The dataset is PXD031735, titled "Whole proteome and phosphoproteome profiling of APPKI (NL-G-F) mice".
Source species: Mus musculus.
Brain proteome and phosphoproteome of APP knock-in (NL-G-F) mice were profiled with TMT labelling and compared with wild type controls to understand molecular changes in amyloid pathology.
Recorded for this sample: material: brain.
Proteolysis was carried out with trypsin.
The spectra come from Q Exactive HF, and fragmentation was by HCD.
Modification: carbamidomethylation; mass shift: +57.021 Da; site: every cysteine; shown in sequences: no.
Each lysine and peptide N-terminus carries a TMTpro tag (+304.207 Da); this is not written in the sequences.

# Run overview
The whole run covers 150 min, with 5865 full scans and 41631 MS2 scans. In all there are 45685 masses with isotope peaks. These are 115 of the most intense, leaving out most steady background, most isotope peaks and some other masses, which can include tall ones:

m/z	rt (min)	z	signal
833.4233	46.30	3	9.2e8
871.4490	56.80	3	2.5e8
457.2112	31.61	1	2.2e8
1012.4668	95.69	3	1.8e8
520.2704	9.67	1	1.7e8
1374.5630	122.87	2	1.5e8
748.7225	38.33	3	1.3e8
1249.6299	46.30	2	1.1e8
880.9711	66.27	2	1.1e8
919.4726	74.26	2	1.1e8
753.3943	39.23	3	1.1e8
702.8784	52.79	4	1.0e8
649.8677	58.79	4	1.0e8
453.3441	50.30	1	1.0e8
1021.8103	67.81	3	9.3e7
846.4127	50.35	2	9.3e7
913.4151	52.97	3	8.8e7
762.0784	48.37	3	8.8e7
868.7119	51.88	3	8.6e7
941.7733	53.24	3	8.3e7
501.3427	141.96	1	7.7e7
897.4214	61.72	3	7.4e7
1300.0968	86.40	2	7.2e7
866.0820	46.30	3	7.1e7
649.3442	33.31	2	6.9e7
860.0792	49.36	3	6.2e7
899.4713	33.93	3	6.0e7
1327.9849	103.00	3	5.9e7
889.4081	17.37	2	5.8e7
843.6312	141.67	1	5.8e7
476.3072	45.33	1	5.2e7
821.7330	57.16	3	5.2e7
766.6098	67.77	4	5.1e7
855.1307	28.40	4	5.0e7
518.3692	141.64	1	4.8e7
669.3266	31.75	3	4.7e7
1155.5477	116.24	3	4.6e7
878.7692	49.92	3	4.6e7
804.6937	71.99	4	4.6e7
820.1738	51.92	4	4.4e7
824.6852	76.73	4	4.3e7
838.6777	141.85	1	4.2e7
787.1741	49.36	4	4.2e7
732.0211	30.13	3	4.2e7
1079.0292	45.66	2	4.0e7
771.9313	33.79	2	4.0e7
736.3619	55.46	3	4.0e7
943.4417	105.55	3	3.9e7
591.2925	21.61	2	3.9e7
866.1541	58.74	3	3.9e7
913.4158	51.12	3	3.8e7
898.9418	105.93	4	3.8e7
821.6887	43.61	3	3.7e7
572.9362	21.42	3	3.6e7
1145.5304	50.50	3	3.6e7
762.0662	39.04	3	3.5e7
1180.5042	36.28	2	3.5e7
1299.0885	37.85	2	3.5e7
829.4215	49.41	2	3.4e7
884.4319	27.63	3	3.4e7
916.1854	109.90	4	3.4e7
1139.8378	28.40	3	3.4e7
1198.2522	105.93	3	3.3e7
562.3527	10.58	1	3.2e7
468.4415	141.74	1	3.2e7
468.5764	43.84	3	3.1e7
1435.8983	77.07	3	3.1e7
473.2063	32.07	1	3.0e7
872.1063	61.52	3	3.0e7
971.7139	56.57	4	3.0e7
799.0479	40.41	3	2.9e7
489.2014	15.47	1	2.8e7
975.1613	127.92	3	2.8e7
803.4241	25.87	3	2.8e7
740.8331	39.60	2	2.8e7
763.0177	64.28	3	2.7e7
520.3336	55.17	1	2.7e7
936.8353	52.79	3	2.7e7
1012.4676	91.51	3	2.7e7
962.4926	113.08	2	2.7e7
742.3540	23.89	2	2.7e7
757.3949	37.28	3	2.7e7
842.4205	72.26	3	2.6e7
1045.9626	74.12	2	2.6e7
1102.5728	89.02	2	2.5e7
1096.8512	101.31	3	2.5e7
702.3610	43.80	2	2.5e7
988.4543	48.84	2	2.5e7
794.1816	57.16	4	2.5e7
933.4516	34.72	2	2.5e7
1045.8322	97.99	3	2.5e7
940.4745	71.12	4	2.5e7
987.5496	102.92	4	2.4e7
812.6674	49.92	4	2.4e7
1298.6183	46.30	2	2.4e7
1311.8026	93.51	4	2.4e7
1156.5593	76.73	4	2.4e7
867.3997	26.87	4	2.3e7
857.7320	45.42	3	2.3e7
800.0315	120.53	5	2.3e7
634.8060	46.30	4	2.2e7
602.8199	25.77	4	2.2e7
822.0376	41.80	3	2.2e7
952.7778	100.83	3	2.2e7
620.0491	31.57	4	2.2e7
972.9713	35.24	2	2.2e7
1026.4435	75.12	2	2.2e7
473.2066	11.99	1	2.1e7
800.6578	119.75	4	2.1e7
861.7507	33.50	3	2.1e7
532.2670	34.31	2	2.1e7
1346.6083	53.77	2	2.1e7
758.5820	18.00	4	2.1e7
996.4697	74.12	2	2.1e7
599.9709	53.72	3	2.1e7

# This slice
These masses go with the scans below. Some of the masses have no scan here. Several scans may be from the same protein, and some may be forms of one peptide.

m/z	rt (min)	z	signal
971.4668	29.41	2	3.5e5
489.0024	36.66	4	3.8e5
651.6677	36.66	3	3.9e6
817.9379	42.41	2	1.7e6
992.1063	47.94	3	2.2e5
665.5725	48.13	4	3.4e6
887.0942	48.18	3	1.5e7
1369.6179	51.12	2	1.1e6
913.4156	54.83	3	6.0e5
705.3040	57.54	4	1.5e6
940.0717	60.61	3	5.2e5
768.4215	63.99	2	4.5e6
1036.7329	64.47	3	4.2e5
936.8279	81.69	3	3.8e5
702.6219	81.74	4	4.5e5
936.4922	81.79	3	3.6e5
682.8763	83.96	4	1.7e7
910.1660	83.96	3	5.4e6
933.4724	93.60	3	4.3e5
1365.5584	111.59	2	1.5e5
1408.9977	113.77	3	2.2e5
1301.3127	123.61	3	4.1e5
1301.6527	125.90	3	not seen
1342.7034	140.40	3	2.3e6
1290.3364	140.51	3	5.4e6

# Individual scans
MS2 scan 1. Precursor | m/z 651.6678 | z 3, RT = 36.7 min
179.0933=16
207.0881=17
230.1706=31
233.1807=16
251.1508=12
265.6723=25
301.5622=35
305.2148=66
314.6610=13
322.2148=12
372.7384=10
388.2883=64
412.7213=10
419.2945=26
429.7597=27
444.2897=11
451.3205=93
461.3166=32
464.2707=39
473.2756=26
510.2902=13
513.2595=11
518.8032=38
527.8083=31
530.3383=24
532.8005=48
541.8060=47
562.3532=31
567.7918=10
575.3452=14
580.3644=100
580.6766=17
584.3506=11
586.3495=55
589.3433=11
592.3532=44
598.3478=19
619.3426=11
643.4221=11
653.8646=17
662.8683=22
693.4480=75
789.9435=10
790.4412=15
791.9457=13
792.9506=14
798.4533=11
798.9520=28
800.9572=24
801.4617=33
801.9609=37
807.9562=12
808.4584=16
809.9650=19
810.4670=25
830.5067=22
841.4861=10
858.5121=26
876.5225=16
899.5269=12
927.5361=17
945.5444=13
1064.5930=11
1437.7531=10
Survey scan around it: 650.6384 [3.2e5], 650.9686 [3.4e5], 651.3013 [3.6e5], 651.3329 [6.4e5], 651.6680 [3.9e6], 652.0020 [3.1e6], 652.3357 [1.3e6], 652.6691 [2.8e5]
Shortlist:
- RS[+79.9663]LTNS[+79.9663]HLEK 99%
Peak annotations: b2-98^2 265.6723, intact tag 305.2148, b2^2 314.6610, b3-98^2 322.2148, b4-98^2 372.7384, b4-18^2 412.7213, b5-98^2 429.7597, y1 451.3205, b1 461.3166, b6-98^2 513.2595, b2-98 530.3383, y2-18 562.3532, y2 580.3644, b3-98 643.4221, y3 693.4480, y4 830.5067, b5-98 858.5121, y5-98 899.5269

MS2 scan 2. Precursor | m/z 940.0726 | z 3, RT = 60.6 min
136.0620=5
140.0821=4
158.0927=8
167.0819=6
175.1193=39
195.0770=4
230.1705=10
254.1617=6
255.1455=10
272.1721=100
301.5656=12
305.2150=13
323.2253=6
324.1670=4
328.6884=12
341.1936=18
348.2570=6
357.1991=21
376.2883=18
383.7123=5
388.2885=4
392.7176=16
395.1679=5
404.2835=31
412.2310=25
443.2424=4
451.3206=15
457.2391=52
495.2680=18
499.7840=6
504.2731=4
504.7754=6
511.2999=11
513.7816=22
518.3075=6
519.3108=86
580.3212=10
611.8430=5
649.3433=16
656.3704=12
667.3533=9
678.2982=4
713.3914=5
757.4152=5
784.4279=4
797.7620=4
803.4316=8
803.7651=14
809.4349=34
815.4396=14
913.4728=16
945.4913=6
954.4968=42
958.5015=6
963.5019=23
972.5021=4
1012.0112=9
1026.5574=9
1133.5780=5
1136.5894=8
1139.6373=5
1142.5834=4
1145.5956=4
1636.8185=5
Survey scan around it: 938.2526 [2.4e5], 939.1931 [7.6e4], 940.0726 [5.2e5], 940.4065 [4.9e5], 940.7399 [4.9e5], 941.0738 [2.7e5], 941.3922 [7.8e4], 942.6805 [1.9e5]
Shortlist:
- VDHGAEIIT[+79.9663]QSPSRS[+79.9663]S[+79.9663]VAS[+79.9663]PR 25%
- VDHGAEIIT[+79.9663]QS[+79.9663]PSRSS[+79.9663]VAS[+79.9663]PR 20%
- VDHGAEIIT[+79.9663]QSPS[+79.9663]RSS[+79.9663]VAS[+79.9663]PR 15%
- VDHGAEIITQS[+79.9663]PSRS[+79.9663]S[+79.9663]VAS[+79.9663]PR 10%
Localization is not certain.
Peak annotations (top candidate): y1-17 158.0927, y1 175.1193, y2-18 254.1617, y2-17 255.1455, y2 272.1721, intact tag 305.2150, b3^2 328.6884, y3-98 341.1936, b4^2 357.1991, a1 376.2883, b5-18^2 383.7123, b5^2 392.7176, HGAE internal 395.1679, b1 404.2835, y4-98 412.2310, b6^2 457.2391, b7-18^2 504.7754, y5-98 511.2999, b7^2 513.7816, b2 519.3108, b9-98^2 611.8430, b3 656.3704, y6-98 678.2982, b4 713.3914, b5 784.4279, b6 913.4728, b7 1026.5574, b8 1139.6373

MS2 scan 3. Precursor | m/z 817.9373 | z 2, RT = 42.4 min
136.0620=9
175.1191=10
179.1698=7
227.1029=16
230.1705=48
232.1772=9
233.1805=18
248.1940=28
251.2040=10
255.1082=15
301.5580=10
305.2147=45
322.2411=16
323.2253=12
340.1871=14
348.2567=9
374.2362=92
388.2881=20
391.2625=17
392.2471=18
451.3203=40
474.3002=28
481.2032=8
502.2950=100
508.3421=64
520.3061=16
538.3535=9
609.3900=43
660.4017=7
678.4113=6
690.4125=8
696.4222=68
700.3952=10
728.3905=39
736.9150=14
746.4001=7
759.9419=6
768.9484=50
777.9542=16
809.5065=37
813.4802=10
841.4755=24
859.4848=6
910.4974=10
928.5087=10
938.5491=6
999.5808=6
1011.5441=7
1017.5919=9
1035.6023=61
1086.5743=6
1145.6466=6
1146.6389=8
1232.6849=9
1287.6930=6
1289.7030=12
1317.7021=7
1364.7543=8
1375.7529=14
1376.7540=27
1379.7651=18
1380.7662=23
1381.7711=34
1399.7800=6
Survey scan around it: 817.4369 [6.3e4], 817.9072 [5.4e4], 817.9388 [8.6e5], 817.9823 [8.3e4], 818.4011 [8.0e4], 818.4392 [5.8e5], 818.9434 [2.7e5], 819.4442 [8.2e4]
Shortlist:
- S[+79.9663]QPELSTGK 99%
Peak annotations: PE internal 227.1029, intact tag 305.2147, PEL internal 340.1871, y1 451.3203, b2-98 502.2950, y2 508.3421, y3 609.3900, y4-18 678.4113, y4 696.4222, b4-98 728.3905, precursor-98^2 768.9484, y5 809.5065, b5-98 841.4755, b6-98 928.5087, y6 938.5491, y7-18 1017.5919, y7 1035.6023, b8-98 1086.5743, y8-18 1145.6466, y8-17 1146.6389

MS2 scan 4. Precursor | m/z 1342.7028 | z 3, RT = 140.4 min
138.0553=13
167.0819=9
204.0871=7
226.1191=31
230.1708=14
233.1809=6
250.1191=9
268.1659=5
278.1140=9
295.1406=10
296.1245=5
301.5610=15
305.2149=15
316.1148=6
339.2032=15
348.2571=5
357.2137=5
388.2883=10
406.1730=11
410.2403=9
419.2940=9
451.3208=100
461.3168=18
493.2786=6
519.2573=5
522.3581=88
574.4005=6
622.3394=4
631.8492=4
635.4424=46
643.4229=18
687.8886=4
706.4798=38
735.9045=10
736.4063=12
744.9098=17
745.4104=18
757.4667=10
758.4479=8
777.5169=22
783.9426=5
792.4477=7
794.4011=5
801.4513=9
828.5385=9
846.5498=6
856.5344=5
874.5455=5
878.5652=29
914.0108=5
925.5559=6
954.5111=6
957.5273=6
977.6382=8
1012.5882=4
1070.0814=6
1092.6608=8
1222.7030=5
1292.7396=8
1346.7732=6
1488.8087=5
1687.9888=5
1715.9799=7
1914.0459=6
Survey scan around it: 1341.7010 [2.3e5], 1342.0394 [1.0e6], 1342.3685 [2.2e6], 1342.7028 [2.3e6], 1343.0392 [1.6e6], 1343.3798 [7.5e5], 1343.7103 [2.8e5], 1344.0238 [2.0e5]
Shortlist:
- RLS[+79.9663]NVSSSGSINLLES[+79.9663]PQLATLAEDVTAALAK via the M+2 peak 30%
- RLSNVSS[+79.9663]SGSINLLES[+79.9663]PQLATLAEDVTAALAK via the M+2 peak 15%
- RLSNVS[+79.9663]SSGSINLLES[+79.9663]PQLATLAEDVTAALAK via the M+2 peak 15%
- RLSNVSSS[+79.9663]GSINLLES[+79.9663]PQLATLAEDVTAALAK via the M+2 peak 10%
Localization is not certain.
Peak annotations (top candidate): PQ internal 226.1191, intact tag 305.2149, AED internal 316.1148, PQL internal 339.2032, ATLA internal 357.2137, PQLA internal 410.2403, y1 451.3208, b1 461.3168, y2 522.3581, b2 574.4005, y3 635.4424, b3-98 643.4229, b11-98^2 687.8886, y4 706.4798, b12-98^2 744.9098, b12-98^2 13C 745.4104, b4-98 757.4667, y5 777.5169, b13-98^2 801.4513, b5-98 856.5344, y6 878.5652, b5 954.5111, y7 977.6382, y8 1092.6608, y10 1292.7396, b12-98 1488.8087

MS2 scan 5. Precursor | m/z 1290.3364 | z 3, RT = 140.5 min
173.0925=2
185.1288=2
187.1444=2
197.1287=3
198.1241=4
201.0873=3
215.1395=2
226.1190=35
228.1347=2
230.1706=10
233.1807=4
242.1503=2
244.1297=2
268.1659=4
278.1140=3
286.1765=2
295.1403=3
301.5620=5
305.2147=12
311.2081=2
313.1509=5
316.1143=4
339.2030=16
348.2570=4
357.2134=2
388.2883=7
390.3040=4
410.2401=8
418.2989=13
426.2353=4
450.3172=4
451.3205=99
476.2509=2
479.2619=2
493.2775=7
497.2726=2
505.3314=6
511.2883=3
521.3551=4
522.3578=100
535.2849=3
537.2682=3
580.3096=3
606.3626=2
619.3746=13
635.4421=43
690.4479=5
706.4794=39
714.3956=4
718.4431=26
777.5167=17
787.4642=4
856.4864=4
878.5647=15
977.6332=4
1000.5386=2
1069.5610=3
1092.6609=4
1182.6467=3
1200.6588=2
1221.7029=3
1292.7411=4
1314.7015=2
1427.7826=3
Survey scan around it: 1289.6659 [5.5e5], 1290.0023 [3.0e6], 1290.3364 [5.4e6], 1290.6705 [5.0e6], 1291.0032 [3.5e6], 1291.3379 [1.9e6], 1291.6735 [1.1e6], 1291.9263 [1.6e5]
Shortlist:
- LSNVS[+79.9663]SSGSINLLESPQLAT[+79.9663]LAEDVTAALAK via the M+1 peak 15%
- LSNVS[+79.9663]SSGSINLLES[+79.9663]PQLATLAEDVTAALAK via the M+1 peak 15%
- LSNVSS[+79.9663]SGSINLLESPQLAT[+79.9663]LAEDVTAALAK via the M+1 peak 15%
- LSNVSS[+79.9663]SGSINLLES[+79.9663]PQLATLAEDVTAALAK via the M+1 peak 15%
Localization is not certain.
Peak annotations (top candidate): TA internal 173.0925, LA internal 185.1288, PQ-28 internal 198.1241, AE internal 201.0873, PQ internal 226.1190, IN internal 228.1347, QL internal 242.1503, TAA internal 244.1297, SPQ-18 internal 295.1403, intact tag 305.2147, SPQ internal 313.1509, AED internal 316.1143, PQL internal 339.2030, TAAL internal 357.2134, a1 390.3040, PQLA internal 410.2401, b1 418.2989, SPQL internal 426.2353, y1 451.3205, b2 505.3314, y2 522.3578, b3 619.3746, y3 635.4421, a4 690.4479, y4 706.4794, b4 718.4431, y5 777.5167, b5-98 787.4642, y6 878.5647, y7 977.6332, y8 1092.6609, y9 1221.7029, y10 1292.7411

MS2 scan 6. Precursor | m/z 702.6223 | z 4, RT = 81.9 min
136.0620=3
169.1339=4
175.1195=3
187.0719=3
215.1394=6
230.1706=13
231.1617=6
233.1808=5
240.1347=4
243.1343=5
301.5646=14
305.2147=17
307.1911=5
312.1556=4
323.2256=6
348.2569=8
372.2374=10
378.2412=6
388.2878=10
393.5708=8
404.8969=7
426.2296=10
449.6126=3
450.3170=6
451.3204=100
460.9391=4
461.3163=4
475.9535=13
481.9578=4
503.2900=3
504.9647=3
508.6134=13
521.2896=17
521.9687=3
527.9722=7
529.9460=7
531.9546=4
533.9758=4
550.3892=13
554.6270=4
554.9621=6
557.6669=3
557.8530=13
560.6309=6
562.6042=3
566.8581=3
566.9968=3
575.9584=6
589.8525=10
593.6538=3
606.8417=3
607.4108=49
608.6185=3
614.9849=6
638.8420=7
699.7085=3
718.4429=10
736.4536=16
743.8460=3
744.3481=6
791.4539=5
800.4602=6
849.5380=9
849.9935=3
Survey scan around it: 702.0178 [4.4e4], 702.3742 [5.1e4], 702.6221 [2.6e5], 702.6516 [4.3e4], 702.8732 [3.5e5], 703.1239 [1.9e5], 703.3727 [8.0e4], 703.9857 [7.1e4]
Shortlist:
- RM[+15.9949]S[+79.9663]KS[+79.9663]PVDSSVLEGVK 85%
Peak annotations: b1^2 231.1617, intact tag 305.2147, PVD internal 312.1556, y1 451.3204, b1 461.3163, y2 550.3892, b8^3 562.6042, y3 607.4108, b5-98^2 638.8420, y4-18 718.4429, y4 736.4536, y5 849.5380

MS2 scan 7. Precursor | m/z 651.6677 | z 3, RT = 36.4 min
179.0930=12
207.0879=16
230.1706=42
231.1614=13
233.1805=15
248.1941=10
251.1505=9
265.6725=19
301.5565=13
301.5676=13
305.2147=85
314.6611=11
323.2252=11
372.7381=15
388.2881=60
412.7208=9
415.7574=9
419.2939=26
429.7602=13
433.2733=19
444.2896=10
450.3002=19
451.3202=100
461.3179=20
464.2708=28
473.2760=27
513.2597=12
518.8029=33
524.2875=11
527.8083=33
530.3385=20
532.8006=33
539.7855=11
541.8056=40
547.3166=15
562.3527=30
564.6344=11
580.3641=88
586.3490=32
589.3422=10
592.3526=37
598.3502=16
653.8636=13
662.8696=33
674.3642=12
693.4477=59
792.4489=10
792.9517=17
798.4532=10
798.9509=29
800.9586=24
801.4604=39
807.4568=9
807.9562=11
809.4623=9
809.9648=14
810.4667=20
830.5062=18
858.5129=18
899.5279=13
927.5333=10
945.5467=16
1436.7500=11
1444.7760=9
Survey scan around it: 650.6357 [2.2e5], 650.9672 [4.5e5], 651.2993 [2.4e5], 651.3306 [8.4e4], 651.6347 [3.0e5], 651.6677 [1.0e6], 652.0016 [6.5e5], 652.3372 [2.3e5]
The same precursor as scan 1 and at about the same time. Recurring here: that scan's b1, b2^2, y1, y2, y3 and y4.
Shortlist:
- RS[+79.9663]LTNS[+79.9663]HLEK 98%
Peak annotations: b1^2 231.1614, b2-98^2 265.6725, intact tag 305.2147, b2^2 314.6611, b4-98^2 372.7381, b4-18^2 412.7208, y4^2 415.7574, b5-98^2 429.7602, y1 451.3202, b1 461.3179, b6-98^2 513.2597, b2-98 530.3385, y2-18 562.3527, y2 580.3641, y3 693.4477, y4 830.5062, b5-98 858.5129, y5-98 899.5279

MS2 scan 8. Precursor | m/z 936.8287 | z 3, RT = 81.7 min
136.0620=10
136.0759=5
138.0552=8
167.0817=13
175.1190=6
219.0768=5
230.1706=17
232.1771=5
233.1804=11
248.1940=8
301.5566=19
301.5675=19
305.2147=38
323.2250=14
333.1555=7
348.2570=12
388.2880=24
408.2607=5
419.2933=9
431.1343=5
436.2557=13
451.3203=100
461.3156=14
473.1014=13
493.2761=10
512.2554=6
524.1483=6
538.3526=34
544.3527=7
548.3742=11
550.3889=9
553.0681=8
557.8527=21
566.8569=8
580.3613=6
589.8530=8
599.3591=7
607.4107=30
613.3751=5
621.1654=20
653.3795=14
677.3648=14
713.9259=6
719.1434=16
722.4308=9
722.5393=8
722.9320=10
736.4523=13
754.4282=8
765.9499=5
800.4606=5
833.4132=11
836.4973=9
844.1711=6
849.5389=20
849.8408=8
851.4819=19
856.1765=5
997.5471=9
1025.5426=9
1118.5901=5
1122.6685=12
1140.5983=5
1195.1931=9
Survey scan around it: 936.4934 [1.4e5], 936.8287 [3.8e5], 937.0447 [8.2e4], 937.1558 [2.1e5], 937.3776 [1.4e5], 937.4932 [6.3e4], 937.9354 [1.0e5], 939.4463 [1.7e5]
Shortlist:
- RM[+15.9949]S[+79.9663]KS[+79.9663]PVDSSVLEGVK via the M+1 peak 30%
- RM[+15.9949]SKS[+79.9663]PVDS[+79.9663]SVLEGVK via the M+1 peak 25%
- RM[+15.9949]SKS[+79.9663]PVDSS[+79.9663]VLEGVK via the M+1 peak 15%
- RM[+15.9949]S[+79.9663]KSPVDS[+79.9663]SVLEGVK via the M+1 peak 10%
Localization is not certain.
Peak annotations (top candidate): intact tag 305.2147, y1 451.3203, b1 461.3156, b2-64 544.3527, y2 550.3889, a2 580.3613, y3 607.4107, y4 736.4523, y5 849.5389, y8 1122.6685

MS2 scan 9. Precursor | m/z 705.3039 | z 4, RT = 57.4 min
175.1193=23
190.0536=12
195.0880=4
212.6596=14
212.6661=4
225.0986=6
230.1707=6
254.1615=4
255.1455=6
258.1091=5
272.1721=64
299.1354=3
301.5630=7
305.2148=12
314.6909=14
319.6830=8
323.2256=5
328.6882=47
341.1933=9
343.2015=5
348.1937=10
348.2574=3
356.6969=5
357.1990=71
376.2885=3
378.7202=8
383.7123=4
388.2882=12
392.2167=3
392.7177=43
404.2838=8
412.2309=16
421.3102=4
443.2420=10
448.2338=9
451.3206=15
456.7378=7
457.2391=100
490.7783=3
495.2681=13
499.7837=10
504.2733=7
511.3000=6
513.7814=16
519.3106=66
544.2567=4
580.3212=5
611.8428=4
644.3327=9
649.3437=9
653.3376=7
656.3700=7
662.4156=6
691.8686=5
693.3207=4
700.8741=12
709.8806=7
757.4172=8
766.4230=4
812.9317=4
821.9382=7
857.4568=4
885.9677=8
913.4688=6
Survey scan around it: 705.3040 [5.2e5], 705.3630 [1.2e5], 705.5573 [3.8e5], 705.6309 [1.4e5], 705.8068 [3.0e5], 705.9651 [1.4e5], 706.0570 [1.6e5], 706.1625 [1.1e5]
Shortlist:
- VDHGAEIIT[+79.9663]QS[+79.9663]PSRSS[+79.9663]VAS[+79.9663]PR 15%
- VDHGAEIIT[+79.9663]QS[+79.9663]PSRS[+79.9663]SVAS[+79.9663]PR 15%
- VDHGAEIIT[+79.9663]QS[+79.9663]PS[+79.9663]RSSVAS[+79.9663]PR 15%
- VDHGAEIITQS[+79.9663]PSRS[+79.9663]S[+79.9663]VAS[+79.9663]PR 10%
Localization is not certain.
Peak annotations (top candidate): y1 175.1193, HG internal 195.0880, y2-18 254.1615, y2-17 255.1455, GAE internal 258.1091, y2 272.1721, intact tag 305.2148, b3-18^2 319.6830, b3^2 328.6882, y3-98 341.1933, b4-18^2 348.1937, b4^2 357.1990, a1 376.2885, b5-18^2 383.7123, b5^2 392.7177, b1 404.2838, y4-98 412.2309, b6-18^2 448.2338, b6^2 457.2391, y5-98 511.3000, b7^2 513.7814, b2 519.3106, b9-98^2 611.8428, b3 656.3700, b5-18 766.4230, b6 913.4688

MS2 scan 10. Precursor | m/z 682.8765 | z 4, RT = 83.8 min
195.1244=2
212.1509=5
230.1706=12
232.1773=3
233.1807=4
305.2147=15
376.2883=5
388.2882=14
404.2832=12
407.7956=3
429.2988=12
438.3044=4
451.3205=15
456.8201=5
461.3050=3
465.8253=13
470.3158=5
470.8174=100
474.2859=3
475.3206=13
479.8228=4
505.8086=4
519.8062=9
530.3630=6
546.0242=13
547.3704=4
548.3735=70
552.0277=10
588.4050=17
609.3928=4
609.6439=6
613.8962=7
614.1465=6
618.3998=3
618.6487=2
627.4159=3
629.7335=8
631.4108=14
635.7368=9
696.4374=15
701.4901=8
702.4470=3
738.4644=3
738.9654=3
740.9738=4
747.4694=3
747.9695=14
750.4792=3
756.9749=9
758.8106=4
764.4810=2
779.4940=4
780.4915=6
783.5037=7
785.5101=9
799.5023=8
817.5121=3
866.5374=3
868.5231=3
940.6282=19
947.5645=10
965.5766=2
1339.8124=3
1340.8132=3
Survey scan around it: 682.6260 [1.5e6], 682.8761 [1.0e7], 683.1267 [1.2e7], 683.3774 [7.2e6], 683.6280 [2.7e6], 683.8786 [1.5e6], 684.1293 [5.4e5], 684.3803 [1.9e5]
Shortlist:
- VAIIRT[+79.9663]PPKS[+79.9663]PAT[+79.9663]PK 99%
Peak annotations: intact tag 305.2147, a1 376.2883, b1 404.2832, b5^2 429.2988, y1 451.3205, b6-98^2 470.8174, b2 475.3206, b6^2 519.8062, y2-18 530.3630, y2 548.3735, b3 588.4050, PPK internal 627.4159, y3-98 631.4108, b4 701.4901, y4-98 702.4470, y5-98 799.5023, b6-98 940.6282

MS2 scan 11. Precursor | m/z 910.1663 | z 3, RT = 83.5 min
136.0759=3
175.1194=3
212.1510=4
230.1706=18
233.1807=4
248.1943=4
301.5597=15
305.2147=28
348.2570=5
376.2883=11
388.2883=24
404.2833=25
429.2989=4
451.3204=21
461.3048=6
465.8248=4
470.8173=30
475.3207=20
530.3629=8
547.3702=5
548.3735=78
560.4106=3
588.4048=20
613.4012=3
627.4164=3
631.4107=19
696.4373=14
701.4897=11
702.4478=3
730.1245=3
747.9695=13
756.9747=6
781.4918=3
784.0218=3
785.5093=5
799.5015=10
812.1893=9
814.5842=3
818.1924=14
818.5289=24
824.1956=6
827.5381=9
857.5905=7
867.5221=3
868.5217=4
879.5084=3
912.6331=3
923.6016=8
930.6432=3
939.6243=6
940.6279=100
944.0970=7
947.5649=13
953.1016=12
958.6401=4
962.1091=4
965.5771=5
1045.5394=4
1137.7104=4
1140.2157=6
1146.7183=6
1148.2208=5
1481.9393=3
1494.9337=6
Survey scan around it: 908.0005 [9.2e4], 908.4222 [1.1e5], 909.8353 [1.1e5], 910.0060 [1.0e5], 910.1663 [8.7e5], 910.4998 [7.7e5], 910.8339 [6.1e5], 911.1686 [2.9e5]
The same neutral mass as scan 10, at another charge and at about the same time. The peaks in common include scan 10's b1, b2, b3, b4, b5^2, y1 and y2.
Shortlist:
- VAIIRT[+79.9663]PPKS[+79.9663]PAT[+79.9663]PK 98%
Peak annotations: intact tag 305.2147, a1 376.2883, b1 404.2833, b5^2 429.2989, y1 451.3204, b6-98^2 470.8173, b2 475.3207, y2-18 530.3629, y2 548.3735, a3 560.4106, b3 588.4048, PPK internal 627.4164, y3-98 631.4107, b4 701.4897, y4-98 702.4478, b9-98^2 784.0218, y5-98 799.5015, b5 857.5905, b10-98^2 867.5221, b6-98 940.6279

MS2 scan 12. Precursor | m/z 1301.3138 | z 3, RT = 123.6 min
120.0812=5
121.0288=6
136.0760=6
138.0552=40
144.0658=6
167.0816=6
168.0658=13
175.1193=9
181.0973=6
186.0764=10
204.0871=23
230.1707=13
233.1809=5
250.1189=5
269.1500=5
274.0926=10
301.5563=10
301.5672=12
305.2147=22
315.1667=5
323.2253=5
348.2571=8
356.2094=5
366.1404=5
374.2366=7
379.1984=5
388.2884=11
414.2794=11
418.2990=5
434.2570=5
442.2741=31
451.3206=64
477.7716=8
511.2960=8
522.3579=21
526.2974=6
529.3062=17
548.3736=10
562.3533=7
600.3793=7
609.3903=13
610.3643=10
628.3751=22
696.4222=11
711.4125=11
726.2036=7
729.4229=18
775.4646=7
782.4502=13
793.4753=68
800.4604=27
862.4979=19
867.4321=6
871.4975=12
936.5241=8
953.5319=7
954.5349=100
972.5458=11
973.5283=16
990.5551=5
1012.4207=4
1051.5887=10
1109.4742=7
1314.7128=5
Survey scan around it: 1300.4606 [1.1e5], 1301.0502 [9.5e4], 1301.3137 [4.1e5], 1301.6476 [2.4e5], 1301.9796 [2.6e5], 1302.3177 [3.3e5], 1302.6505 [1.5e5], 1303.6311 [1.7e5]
Shortlist:
- HSVTAAT[+79.9663]PPPSPTSGESGDLLSNLLQS[+79.9663]PSSAK 60%
- HSVTAATPPPS[+79.9663]PTSGESGDLLSNLLQS[+79.9663]PSSAK 15%
- HSVTAATPPPSPTSGESGDLLS[+79.9663]NLLQS[+79.9663]PSSAK 10%
Localization is not certain.
Peak annotations (top candidate): intact tag 305.2147, LSN internal 315.1667, b4-18^2 356.2094, PPPS internal 379.1984, a1 414.2794, b1 442.2741, y1 451.3206, b7-98^2 477.7716, b2-18 511.2960, y2 522.3579, b8-98^2 526.2974, b2 529.3062, a3 600.3793, y3 609.3903, b3-18 610.3643, b3 628.3751, y4 696.4222, b4-18 711.4125, b4 729.4229, y5-18 775.4646, b5-18 782.4502, y5 793.4753, b5 800.4604, y6-98 862.4979, b6 871.4975, b7-98 954.5349, y7-98 990.5551, b8-98 1051.5887, y9 1314.7128

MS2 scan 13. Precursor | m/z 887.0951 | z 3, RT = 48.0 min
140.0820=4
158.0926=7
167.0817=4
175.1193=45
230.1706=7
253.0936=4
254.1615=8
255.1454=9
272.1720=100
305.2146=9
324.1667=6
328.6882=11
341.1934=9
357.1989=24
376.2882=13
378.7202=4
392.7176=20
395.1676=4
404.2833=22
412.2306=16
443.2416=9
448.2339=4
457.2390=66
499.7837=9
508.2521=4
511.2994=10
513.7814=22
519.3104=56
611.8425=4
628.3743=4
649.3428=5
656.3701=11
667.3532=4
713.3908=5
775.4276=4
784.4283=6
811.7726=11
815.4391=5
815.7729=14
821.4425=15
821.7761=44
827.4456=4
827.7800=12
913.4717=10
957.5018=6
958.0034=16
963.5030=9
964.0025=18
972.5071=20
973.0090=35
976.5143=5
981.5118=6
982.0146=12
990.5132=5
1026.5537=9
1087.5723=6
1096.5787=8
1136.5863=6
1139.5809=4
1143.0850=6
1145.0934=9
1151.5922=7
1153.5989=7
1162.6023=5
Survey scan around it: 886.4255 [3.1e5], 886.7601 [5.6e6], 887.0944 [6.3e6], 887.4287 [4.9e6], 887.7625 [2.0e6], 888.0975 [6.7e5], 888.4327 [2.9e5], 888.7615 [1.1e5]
Shortlist:
- VDHGAEIIT[+79.9663]QSPSRSSVAS[+79.9663]PR via the M+1 peak 45%
- VDHGAEIITQS[+79.9663]PSRSSVAS[+79.9663]PR via the M+1 peak 20%
- VDHGAEIITQSPSRSS[+79.9663]VAS[+79.9663]PR via the M+1 peak 10%
- VDHGAEIITQSPS[+79.9663]RSSVAS[+79.9663]PR via the M+1 peak 10%
Localization is not certain.
Peak annotations (top candidate): y1-17 158.0926, y1 175.1193, DH internal 253.0936, y2-18 254.1615, y2-17 255.1454, y2 272.1720, intact tag 305.2146, b3^2 328.6882, y3-98 341.1934, b4^2 357.1989, a1 376.2882, b5^2 392.7176, HGAE internal 395.1676, b1 404.2833, y4-98 412.2306, b6-18^2 448.2339, b6^2 457.2390, y5-98 511.2994, b7^2 513.7814, b2 519.3104, b9-98^2 611.8425, a3 628.3743, b3 656.3701, b4 713.3908, b5 784.4283, b6 913.4717, b16-98^2 976.5143, b7 1026.5537

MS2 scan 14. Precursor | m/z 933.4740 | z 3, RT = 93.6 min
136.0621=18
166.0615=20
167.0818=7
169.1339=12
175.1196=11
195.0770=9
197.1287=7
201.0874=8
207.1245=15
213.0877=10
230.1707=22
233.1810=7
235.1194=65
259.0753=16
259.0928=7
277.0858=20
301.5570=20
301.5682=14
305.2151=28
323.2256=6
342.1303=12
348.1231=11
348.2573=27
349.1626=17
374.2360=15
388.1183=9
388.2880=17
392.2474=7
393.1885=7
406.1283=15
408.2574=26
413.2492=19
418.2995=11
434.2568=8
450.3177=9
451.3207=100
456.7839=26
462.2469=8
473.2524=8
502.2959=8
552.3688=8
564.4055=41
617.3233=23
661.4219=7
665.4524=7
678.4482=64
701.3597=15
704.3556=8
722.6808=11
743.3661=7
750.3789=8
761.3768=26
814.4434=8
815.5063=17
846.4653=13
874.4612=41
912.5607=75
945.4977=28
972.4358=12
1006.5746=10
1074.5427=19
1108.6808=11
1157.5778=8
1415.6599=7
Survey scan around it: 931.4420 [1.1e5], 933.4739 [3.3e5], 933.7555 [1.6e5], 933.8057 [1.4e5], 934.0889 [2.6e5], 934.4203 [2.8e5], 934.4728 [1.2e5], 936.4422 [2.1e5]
Shortlist:
- S[+79.9663]QDSGIAEM[+15.9949]EELPVPHNIK 85%
- SQDS[+79.9663]GIAEM[+15.9949]EELPVPHNIK 15%
Localization is not certain.
Peak annotations (top candidate): PV-28 internal 169.1339, PV internal 197.1287, AE internal 201.0874, PH-28 internal 207.1245, PH internal 235.1194, EM[+15.9949]-18 internal 259.0753, EE internal 259.0928, EM[+15.9949] internal 277.0858, intact tag 305.2151, AEM[+15.9949] internal 348.1231, PHN internal 349.1626, EM[+15.9949]E-18 internal 388.1183, EM[+15.9949]E internal 406.1283, y4^2 408.2574, y1 451.3207, y5^2 456.7839, PHNI internal 462.2469, b2-98 502.2959, y2 564.4055, b3-98 617.3233, y3-17 661.4219, y3 678.4482, b4-98 704.3556, b5-98 761.3768, y4 815.5063, b6-98 874.4612, y5 912.5607, b7-98 945.4977, b6 972.4358, b8-98 1074.5427, y7 1108.6808

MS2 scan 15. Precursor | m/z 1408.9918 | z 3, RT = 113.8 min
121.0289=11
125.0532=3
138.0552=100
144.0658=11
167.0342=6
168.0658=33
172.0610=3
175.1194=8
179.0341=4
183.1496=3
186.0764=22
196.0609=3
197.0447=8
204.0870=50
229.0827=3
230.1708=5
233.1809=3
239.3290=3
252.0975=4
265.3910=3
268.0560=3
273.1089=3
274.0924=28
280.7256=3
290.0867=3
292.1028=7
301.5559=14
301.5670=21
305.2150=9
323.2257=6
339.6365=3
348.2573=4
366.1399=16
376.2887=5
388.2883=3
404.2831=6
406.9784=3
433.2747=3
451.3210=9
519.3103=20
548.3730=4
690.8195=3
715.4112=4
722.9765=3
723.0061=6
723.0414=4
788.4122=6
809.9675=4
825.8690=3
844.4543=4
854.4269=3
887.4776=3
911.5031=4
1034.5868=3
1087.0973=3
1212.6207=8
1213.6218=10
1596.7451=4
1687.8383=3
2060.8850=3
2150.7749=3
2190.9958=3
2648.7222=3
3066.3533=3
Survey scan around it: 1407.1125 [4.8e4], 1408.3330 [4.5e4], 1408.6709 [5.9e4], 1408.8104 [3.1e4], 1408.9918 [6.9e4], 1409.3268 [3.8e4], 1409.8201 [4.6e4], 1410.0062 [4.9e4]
Shortlist:
- VDGPDVALKDSDQVAQS[+79.9663]DGEES[+79.9663]PAAEEQLLGER via the M+2 peak 45%
- VDGPDVALKDS[+79.9663]DQVAQSDGEES[+79.9663]PAAEEQLLGER via the M+2 peak 45%
Localization is not certain.
Peak annotations (top candidate): y1 175.1194, intact tag 305.2150, a1 376.2887, b1 404.2831, b2 519.3103, y6 715.4112, b5 788.4122, b10^2 809.9675, y7 844.4543, b6 887.4776, y11 1212.6207, y11 13C 1213.6218, y15-98 1596.7451

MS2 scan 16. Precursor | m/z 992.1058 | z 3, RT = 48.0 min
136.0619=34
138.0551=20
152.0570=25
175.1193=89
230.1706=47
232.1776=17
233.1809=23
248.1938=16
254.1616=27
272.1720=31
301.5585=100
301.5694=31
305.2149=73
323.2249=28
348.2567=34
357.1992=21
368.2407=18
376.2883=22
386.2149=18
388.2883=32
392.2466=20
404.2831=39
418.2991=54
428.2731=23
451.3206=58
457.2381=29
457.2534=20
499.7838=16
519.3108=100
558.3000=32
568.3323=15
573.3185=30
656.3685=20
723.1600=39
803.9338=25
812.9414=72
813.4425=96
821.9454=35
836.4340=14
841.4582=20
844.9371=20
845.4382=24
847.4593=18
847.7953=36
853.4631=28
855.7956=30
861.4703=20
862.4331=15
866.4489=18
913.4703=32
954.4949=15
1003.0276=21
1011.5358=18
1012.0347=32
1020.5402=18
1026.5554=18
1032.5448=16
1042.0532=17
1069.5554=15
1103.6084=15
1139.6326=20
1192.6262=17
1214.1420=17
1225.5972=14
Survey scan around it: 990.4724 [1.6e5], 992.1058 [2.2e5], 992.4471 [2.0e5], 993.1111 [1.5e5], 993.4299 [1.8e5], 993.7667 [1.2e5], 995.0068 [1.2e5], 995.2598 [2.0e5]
Shortlist:
- VDHGAEIITQS[+79.9663]PS[+79.9663]RS[+79.9663]SVAS[+79.9663]PRR 15%
- VDHGAEIIT[+79.9663]QS[+79.9663]PS[+79.9663]RSSVAS[+79.9663]PRR 15%
- VDHGAEIITQS[+79.9663]PS[+79.9663]RSS[+79.9663]VAS[+79.9663]PRR 10%
- VDHGAEIITQS[+79.9663]PSRS[+79.9663]S[+79.9663]VAS[+79.9663]PRR 10%
Localization is not certain.
Peak annotations (top candidate): y1 175.1193, intact tag 305.2149, b4^2 357.1992, a1 376.2883, b1 404.2831, y3 428.2731, b6^2 457.2381, b2 519.3108, y5-98 568.3323, b3 656.3685, b6 913.4703, b7 1026.5554, b8 1139.6326

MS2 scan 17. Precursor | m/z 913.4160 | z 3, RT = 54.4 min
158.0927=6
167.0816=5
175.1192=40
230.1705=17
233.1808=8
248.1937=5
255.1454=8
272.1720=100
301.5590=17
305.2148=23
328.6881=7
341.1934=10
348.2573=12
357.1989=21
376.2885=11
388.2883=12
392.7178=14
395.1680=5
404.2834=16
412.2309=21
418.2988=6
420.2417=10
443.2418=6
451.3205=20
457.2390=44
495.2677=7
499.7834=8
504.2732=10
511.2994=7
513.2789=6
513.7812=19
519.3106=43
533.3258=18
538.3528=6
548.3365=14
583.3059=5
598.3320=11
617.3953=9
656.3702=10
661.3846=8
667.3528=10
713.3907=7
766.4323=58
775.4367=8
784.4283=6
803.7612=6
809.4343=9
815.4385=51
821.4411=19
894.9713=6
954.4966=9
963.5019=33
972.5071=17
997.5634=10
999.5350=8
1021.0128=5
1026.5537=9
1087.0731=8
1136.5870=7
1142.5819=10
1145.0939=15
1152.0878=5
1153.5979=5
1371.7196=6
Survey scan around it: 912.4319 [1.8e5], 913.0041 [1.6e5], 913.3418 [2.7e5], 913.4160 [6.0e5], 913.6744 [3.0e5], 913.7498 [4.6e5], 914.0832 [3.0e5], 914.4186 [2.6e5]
Shortlist:
- VDHGAEIIT[+79.9663]QS[+79.9663]PSRSSVAS[+79.9663]PR 55%
- VDHGAEIITQS[+79.9663]PSRS[+79.9663]SVAS[+79.9663]PR 15%
- VDHGAEIITQS[+79.9663]PS[+79.9663]RSSVAS[+79.9663]PR 10%
- VDHGAEIITQSPS[+79.9663]RS[+79.9663]SVAS[+79.9663]PR 5%
Localization is not certain.
Peak annotations (top candidate): y1-17 158.0927, y1 175.1192, y2-17 255.1454, y2 272.1720, intact tag 305.2148, b3^2 328.6881, y3-98 341.1934, b4^2 357.1989, a1 376.2885, b5^2 392.7178, HGAE internal 395.1680, b1 404.2834, y4-98 412.2309, b6^2 457.2390, y5-98 511.2994, y10-98^2 513.2789, b7^2 513.7812, b2 519.3106, y6-98 598.3320, b3 656.3702, b4 713.3907, b5 784.4283, b7 1026.5537

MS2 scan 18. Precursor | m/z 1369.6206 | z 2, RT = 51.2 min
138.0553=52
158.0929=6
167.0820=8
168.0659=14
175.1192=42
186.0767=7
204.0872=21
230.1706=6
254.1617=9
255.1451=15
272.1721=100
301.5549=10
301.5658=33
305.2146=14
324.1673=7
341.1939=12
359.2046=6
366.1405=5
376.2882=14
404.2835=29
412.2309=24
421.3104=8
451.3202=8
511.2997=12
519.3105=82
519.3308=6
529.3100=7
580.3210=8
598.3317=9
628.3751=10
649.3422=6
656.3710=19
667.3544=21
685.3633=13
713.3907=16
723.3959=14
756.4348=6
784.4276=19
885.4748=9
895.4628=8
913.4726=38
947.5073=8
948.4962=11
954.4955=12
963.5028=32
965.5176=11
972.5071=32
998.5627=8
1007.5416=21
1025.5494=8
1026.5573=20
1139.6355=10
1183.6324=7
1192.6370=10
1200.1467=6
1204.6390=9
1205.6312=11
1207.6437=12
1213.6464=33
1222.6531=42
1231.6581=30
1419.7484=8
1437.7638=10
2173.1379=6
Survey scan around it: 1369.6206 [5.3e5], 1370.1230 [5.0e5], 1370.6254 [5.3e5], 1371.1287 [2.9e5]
Shortlist:
- VDHGAEIIT[+79.9663]QS[+79.9663]PSRSSVAS[+79.9663]PR 55%
- VDHGAEIITQS[+79.9663]PS[+79.9663]RSSVAS[+79.9663]PR 25%
- VDHGAEIIT[+79.9663]QSPS[+79.9663]RSSVAS[+79.9663]PR 5%
Localization is not certain.
Peak annotations (top candidate): y1-17 158.0929, y1 175.1192, y2-18 254.1617, y2-17 255.1451, y2 272.1721, intact tag 305.2146, y3-98 341.1939, a1 376.2882, b1 404.2835, y4-98 412.2309, y5-98 511.2997, b2 519.3105, y6-98 598.3317, a3 628.3751, b3 656.3710, y7-98 685.3633, b4 713.3907, a5 756.4348, b5 784.4276, a6 885.4748, b6-18 895.4628, b6 913.4726, a7 998.5627, y10-98 1025.5494, b7 1026.5573, b8 1139.6355

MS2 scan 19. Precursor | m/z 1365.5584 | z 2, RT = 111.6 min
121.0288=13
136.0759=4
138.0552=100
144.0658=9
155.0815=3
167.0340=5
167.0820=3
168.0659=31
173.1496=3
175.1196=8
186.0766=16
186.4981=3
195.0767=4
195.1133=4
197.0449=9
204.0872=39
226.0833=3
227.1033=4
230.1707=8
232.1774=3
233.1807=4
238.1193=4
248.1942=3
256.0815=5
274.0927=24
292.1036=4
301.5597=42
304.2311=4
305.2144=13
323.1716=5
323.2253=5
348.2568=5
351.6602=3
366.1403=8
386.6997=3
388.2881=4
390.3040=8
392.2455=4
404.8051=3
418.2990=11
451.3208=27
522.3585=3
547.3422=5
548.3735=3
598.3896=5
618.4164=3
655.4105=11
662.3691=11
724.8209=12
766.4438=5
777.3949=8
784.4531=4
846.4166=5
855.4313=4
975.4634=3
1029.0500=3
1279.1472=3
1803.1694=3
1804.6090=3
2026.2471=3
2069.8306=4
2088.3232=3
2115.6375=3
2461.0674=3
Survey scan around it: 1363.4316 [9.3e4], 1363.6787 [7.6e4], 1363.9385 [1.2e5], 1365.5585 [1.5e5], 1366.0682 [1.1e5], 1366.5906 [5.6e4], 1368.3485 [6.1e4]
Shortlist:
- LEDDS[+79.9663]EES[+79.9663]DAEFDEGFK 90%
Peak annotations: intact tag 305.2144, a1 390.3040, b1 418.2990, y1 451.3208, b2 547.3422, y2 598.3896, y3 655.4105, b3 662.3691, y4-18 766.4438, b4 777.3949, y4 784.4531, b5-98 846.4166, b6-98 975.4634

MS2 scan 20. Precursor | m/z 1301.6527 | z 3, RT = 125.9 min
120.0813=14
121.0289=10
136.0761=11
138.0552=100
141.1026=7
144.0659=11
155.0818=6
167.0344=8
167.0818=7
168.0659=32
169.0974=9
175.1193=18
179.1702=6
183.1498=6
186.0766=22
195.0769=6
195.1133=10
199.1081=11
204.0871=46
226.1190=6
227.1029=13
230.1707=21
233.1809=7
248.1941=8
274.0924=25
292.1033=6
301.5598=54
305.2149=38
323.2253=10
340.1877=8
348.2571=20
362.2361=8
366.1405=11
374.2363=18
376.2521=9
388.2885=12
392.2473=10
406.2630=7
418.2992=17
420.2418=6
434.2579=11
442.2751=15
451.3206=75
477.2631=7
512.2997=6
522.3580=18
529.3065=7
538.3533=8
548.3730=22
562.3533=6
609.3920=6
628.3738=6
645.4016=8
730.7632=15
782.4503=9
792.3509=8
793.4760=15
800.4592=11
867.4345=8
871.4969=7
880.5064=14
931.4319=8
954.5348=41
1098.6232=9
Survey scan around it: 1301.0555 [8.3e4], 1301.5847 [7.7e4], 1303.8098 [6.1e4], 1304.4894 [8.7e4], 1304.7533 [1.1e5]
Shortlist:
- HSVTAAT[+79.9663]PPPS[+79.9663]PTSGESGDLLSNLLQSPSSAK via the M+1 peak 40%
- HSVTAAT[+79.9663]PPPSPTS[+79.9663]GESGDLLSNLLQSPSSAK via the M+1 peak 10%
- HSVTAAT[+79.9663]PPPSPTSGES[+79.9663]GDLLSNLLQSPSSAK via the M+1 peak 10%
- HSVTAAT[+79.9663]PPPSPTSGESGDLLS[+79.9663]NLLQSPSSAK via the M+1 peak 5%
Localization is not certain.
Peak annotations (top candidate): intact tag 305.2149, b1 442.2751, y1 451.3206, y2 522.3580, b2 529.3065, y3 609.3920, b3 628.3738, b5-18 782.4503, y5 793.4760, b5 800.4592, b6 871.4969, y6 880.5064, b7-98 954.5348

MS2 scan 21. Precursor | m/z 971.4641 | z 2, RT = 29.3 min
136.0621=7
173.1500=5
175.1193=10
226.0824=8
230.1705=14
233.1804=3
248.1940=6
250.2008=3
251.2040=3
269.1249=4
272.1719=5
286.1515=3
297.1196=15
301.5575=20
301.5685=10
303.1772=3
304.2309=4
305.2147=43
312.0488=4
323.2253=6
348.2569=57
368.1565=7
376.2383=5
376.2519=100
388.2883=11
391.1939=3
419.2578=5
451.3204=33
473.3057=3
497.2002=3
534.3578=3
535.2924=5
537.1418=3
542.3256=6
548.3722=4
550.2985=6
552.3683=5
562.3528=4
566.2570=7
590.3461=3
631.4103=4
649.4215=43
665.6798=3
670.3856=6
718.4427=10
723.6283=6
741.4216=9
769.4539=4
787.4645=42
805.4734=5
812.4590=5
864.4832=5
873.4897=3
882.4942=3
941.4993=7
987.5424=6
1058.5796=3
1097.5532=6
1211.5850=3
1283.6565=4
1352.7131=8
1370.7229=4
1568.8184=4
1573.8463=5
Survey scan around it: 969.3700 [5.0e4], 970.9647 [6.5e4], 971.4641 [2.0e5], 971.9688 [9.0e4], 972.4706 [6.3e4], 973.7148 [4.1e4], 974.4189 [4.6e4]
Shortlist:
- APS[+79.9663]QAAESS[+79.9663]PTK 95%
Peak annotations: intact tag 305.2147, a1 348.2569, b1 376.2519, y1 451.3204, b2 473.3057, y2-18 534.3578, b3-98 542.3256, y2 552.3683, y3-18 631.4103, y3 649.4215, b4-98 670.3856, y4-98 718.4427, b5-98 741.4216, y5-98 805.4734, b6-98 812.4590, b7-98 941.4993

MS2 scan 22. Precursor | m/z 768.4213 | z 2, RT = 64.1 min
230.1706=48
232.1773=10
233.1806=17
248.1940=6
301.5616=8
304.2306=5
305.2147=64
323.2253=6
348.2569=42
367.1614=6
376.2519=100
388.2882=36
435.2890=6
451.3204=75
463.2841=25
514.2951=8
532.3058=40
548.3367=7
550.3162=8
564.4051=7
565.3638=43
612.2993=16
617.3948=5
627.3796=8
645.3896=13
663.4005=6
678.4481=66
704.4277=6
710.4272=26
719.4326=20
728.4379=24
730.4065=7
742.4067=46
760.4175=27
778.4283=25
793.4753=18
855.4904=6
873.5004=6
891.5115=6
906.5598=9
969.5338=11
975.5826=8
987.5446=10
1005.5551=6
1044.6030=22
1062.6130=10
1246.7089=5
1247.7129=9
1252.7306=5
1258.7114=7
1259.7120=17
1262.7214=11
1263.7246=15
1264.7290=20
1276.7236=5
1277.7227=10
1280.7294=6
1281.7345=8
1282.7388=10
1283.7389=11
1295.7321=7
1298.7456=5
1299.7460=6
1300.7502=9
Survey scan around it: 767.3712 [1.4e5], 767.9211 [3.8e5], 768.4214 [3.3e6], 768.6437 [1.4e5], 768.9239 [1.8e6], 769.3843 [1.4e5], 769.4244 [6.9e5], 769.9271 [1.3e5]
Shortlist:
- ASS[+79.9663]LDLNK 99%
Peak annotations: intact tag 305.2147, a1 348.2569, b1 376.2519, a2 435.2890, y1 451.3204, b2 463.2841, b3-98 532.3058, y2-17 548.3367, y2 565.3638, b4-98 645.3896, y3 678.4481, precursor-98^2 719.4326, b5-98 760.4175, y4 793.4753, b6-98 873.5004, y5 906.5598, y6-98 975.5826, b7-98 987.5446, y7-98 1062.6130

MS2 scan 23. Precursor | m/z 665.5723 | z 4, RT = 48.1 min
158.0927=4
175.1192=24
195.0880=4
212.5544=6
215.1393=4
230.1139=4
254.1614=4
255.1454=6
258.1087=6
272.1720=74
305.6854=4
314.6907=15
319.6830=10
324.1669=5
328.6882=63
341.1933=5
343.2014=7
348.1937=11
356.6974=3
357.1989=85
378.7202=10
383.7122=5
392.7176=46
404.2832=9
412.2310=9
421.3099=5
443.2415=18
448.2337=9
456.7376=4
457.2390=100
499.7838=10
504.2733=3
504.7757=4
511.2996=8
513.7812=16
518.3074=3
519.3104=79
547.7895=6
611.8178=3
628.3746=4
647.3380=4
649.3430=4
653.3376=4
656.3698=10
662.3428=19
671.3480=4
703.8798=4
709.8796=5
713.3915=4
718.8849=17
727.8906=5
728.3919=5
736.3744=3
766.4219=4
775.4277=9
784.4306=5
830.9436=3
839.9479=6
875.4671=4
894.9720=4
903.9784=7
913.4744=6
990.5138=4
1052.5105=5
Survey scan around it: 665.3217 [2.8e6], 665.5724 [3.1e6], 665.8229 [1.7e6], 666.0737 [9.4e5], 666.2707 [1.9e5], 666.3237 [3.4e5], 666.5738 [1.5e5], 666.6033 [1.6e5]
Shortlist:
- VDHGAEIITQSPSRSS[+79.9663]VAS[+79.9663]PR via the M+1 peak 35%
- VDHGAEIITQSPSRS[+79.9663]SVAS[+79.9663]PR via the M+1 peak 25%
- VDHGAEIITQSPS[+79.9663]RSSVAS[+79.9663]PR via the M+1 peak 20%
- VDHGAEIITQS[+79.9663]PSRSSVAS[+79.9663]PR via the M+1 peak 10%
Localization is not certain.
Peak annotations (top candidate): y1-17 158.0927, y1 175.1192, HG internal 195.0880, IT internal 215.1393, TQ internal 230.1139, y2-18 254.1614, y2-17 255.1454, GAE internal 258.1087, y2 272.1720, b3-18^2 319.6830, b3^2 328.6882, y3-98 341.1933, b4-18^2 348.1937, b4^2 357.1989, b5-18^2 383.7122, b5^2 392.7176, b1 404.2832, y4-98 412.2310, b6-18^2 448.2337, b6^2 457.2390, b7-18^2 504.7757, y5-98 511.2996, b7^2 513.7812, b2 519.3104, a3 628.3746, b3 656.3698, b4 713.3915, b11^2 728.3919, b5-18 766.4219, b5 784.4306, b6 913.4744

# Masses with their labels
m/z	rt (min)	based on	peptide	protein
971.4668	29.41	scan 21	APS[+79.9663]QAAESS[+79.9663]PTK	Reps2
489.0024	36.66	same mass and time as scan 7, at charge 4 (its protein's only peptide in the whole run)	RS[+79.9663]LTNS[+79.9663]HLEK	Slc38a1 (rests on one peptide)
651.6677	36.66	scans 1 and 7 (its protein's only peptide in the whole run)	RS[+79.9663]LTNS[+79.9663]HLEK	Slc38a1 (rests on one peptide)
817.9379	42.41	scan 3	S[+79.9663]QPELSTGK	Pex5l
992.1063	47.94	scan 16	VDHGAEIITQS[+79.9663]PS[+79.9663]RS[+79.9663]SVAS[+79.9663]PRR (only a guess)	Map2, if the peptide is right
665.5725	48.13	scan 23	VDHGAEIITQSPSRSS[+79.9663]VAS[+79.9663]PR via the M+1 peak (site uncertain)	Map2
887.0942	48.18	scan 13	VDHGAEIIT[+79.9663]QSPSRSSVAS[+79.9663]PR via the M+1 peak (site uncertain)	Map2
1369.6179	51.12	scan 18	VDHGAEIIT[+79.9663]QS[+79.9663]PSRSSVAS[+79.9663]PR (site uncertain)	Map2
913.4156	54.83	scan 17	VDHGAEIIT[+79.9663]QS[+79.9663]PSRSSVAS[+79.9663]PR (site uncertain)	Map2
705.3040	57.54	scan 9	VDHGAEIIT[+79.9663]QS[+79.9663]PSRSS[+79.9663]VAS[+79.9663]PR (only a guess)	Map2, if the peptide is right
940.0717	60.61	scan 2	VDHGAEIIT[+79.9663]QSPSRS[+79.9663]S[+79.9663]VAS[+79.9663]PR (only a guess)	Map2, if the peptide is right
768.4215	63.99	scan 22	ASS[+79.9663]LDLNK	Reps2
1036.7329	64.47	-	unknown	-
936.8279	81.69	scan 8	RM[+15.9949]S[+79.9663]KS[+79.9663]PVDSSVLEGVK via the M+1 peak (site uncertain)	Pex5l
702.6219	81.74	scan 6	RM[+15.9949]S[+79.9663]KS[+79.9663]PVDSSVLEGVK	Pex5l
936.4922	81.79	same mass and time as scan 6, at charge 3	RM[+15.9949]S[+79.9663]KS[+79.9663]PVDSSVLEGVK	Pex5l
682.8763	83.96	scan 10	VAIIRT[+79.9663]PPKS[+79.9663]PAT[+79.9663]PK	Map2
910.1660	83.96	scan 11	VAIIRT[+79.9663]PPKS[+79.9663]PAT[+79.9663]PK	Map2
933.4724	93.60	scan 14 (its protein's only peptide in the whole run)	S[+79.9663]QDSGIAEM[+15.9949]EELPVPHNIK (site uncertain)	Phyhipl (rests on one peptide)
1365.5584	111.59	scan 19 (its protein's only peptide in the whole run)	LEDDS[+79.9663]EES[+79.9663]DAEFDEGFK	Ercc6 (rests on one peptide)
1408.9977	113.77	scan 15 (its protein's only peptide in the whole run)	VDGPDVALKDSDQVAQS[+79.9663]DGEES[+79.9663]PAAEEQLLGER via the M+2 peak (site uncertain)	Sec31a (rests on one peptide)
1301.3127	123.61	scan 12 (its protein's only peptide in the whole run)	HSVTAAT[+79.9663]PPPSPTSGESGDLLSNLLQS[+79.9663]PSSAK (site uncertain)	Xpo6 (rests on one peptide)
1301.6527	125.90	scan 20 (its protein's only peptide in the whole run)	HSVTAAT[+79.9663]PPPS[+79.9663]PTSGESGDLLSNLLQSPSSAK via the M+1 peak (only a guess)	Xpo6, if the peptide is right (rests on one peptide)
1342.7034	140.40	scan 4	RLS[+79.9663]NVSSSGSINLLES[+79.9663]PQLATLAEDVTAALAK via the M+2 peak (only a guess)	Map2, if the peptide is right
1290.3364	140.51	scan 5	LSNVS[+79.9663]SSGSINLLESPQLAT[+79.9663]LAEDVTAALAK via the M+1 peak (only a guess)	Map2, if the peptide is right

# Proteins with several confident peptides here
- Scans 3, 6 and 8: 2 peptides of PEX5-related protein (Pex5l, Q8C437). These scans cover residues 157-165 and 384-399 of its 567 residues.
- Scans 10, 11, 13, 17, 18 and 23: 2 peptides of Microtubule-associated protein 2 (Map2, P20357). These scans cover residues 1645-1659 and 1773-1793 of its 1828 residues. Scans 2, 4, 5, 9 and 16 may belong here too.
- Scans 21 and 22: 2 peptides of RalBP1-associated Eps domain-containing protein 2 (Reps2, Q80XA6). These scans cover residues 478-485 and 529-540 of its 647 residues.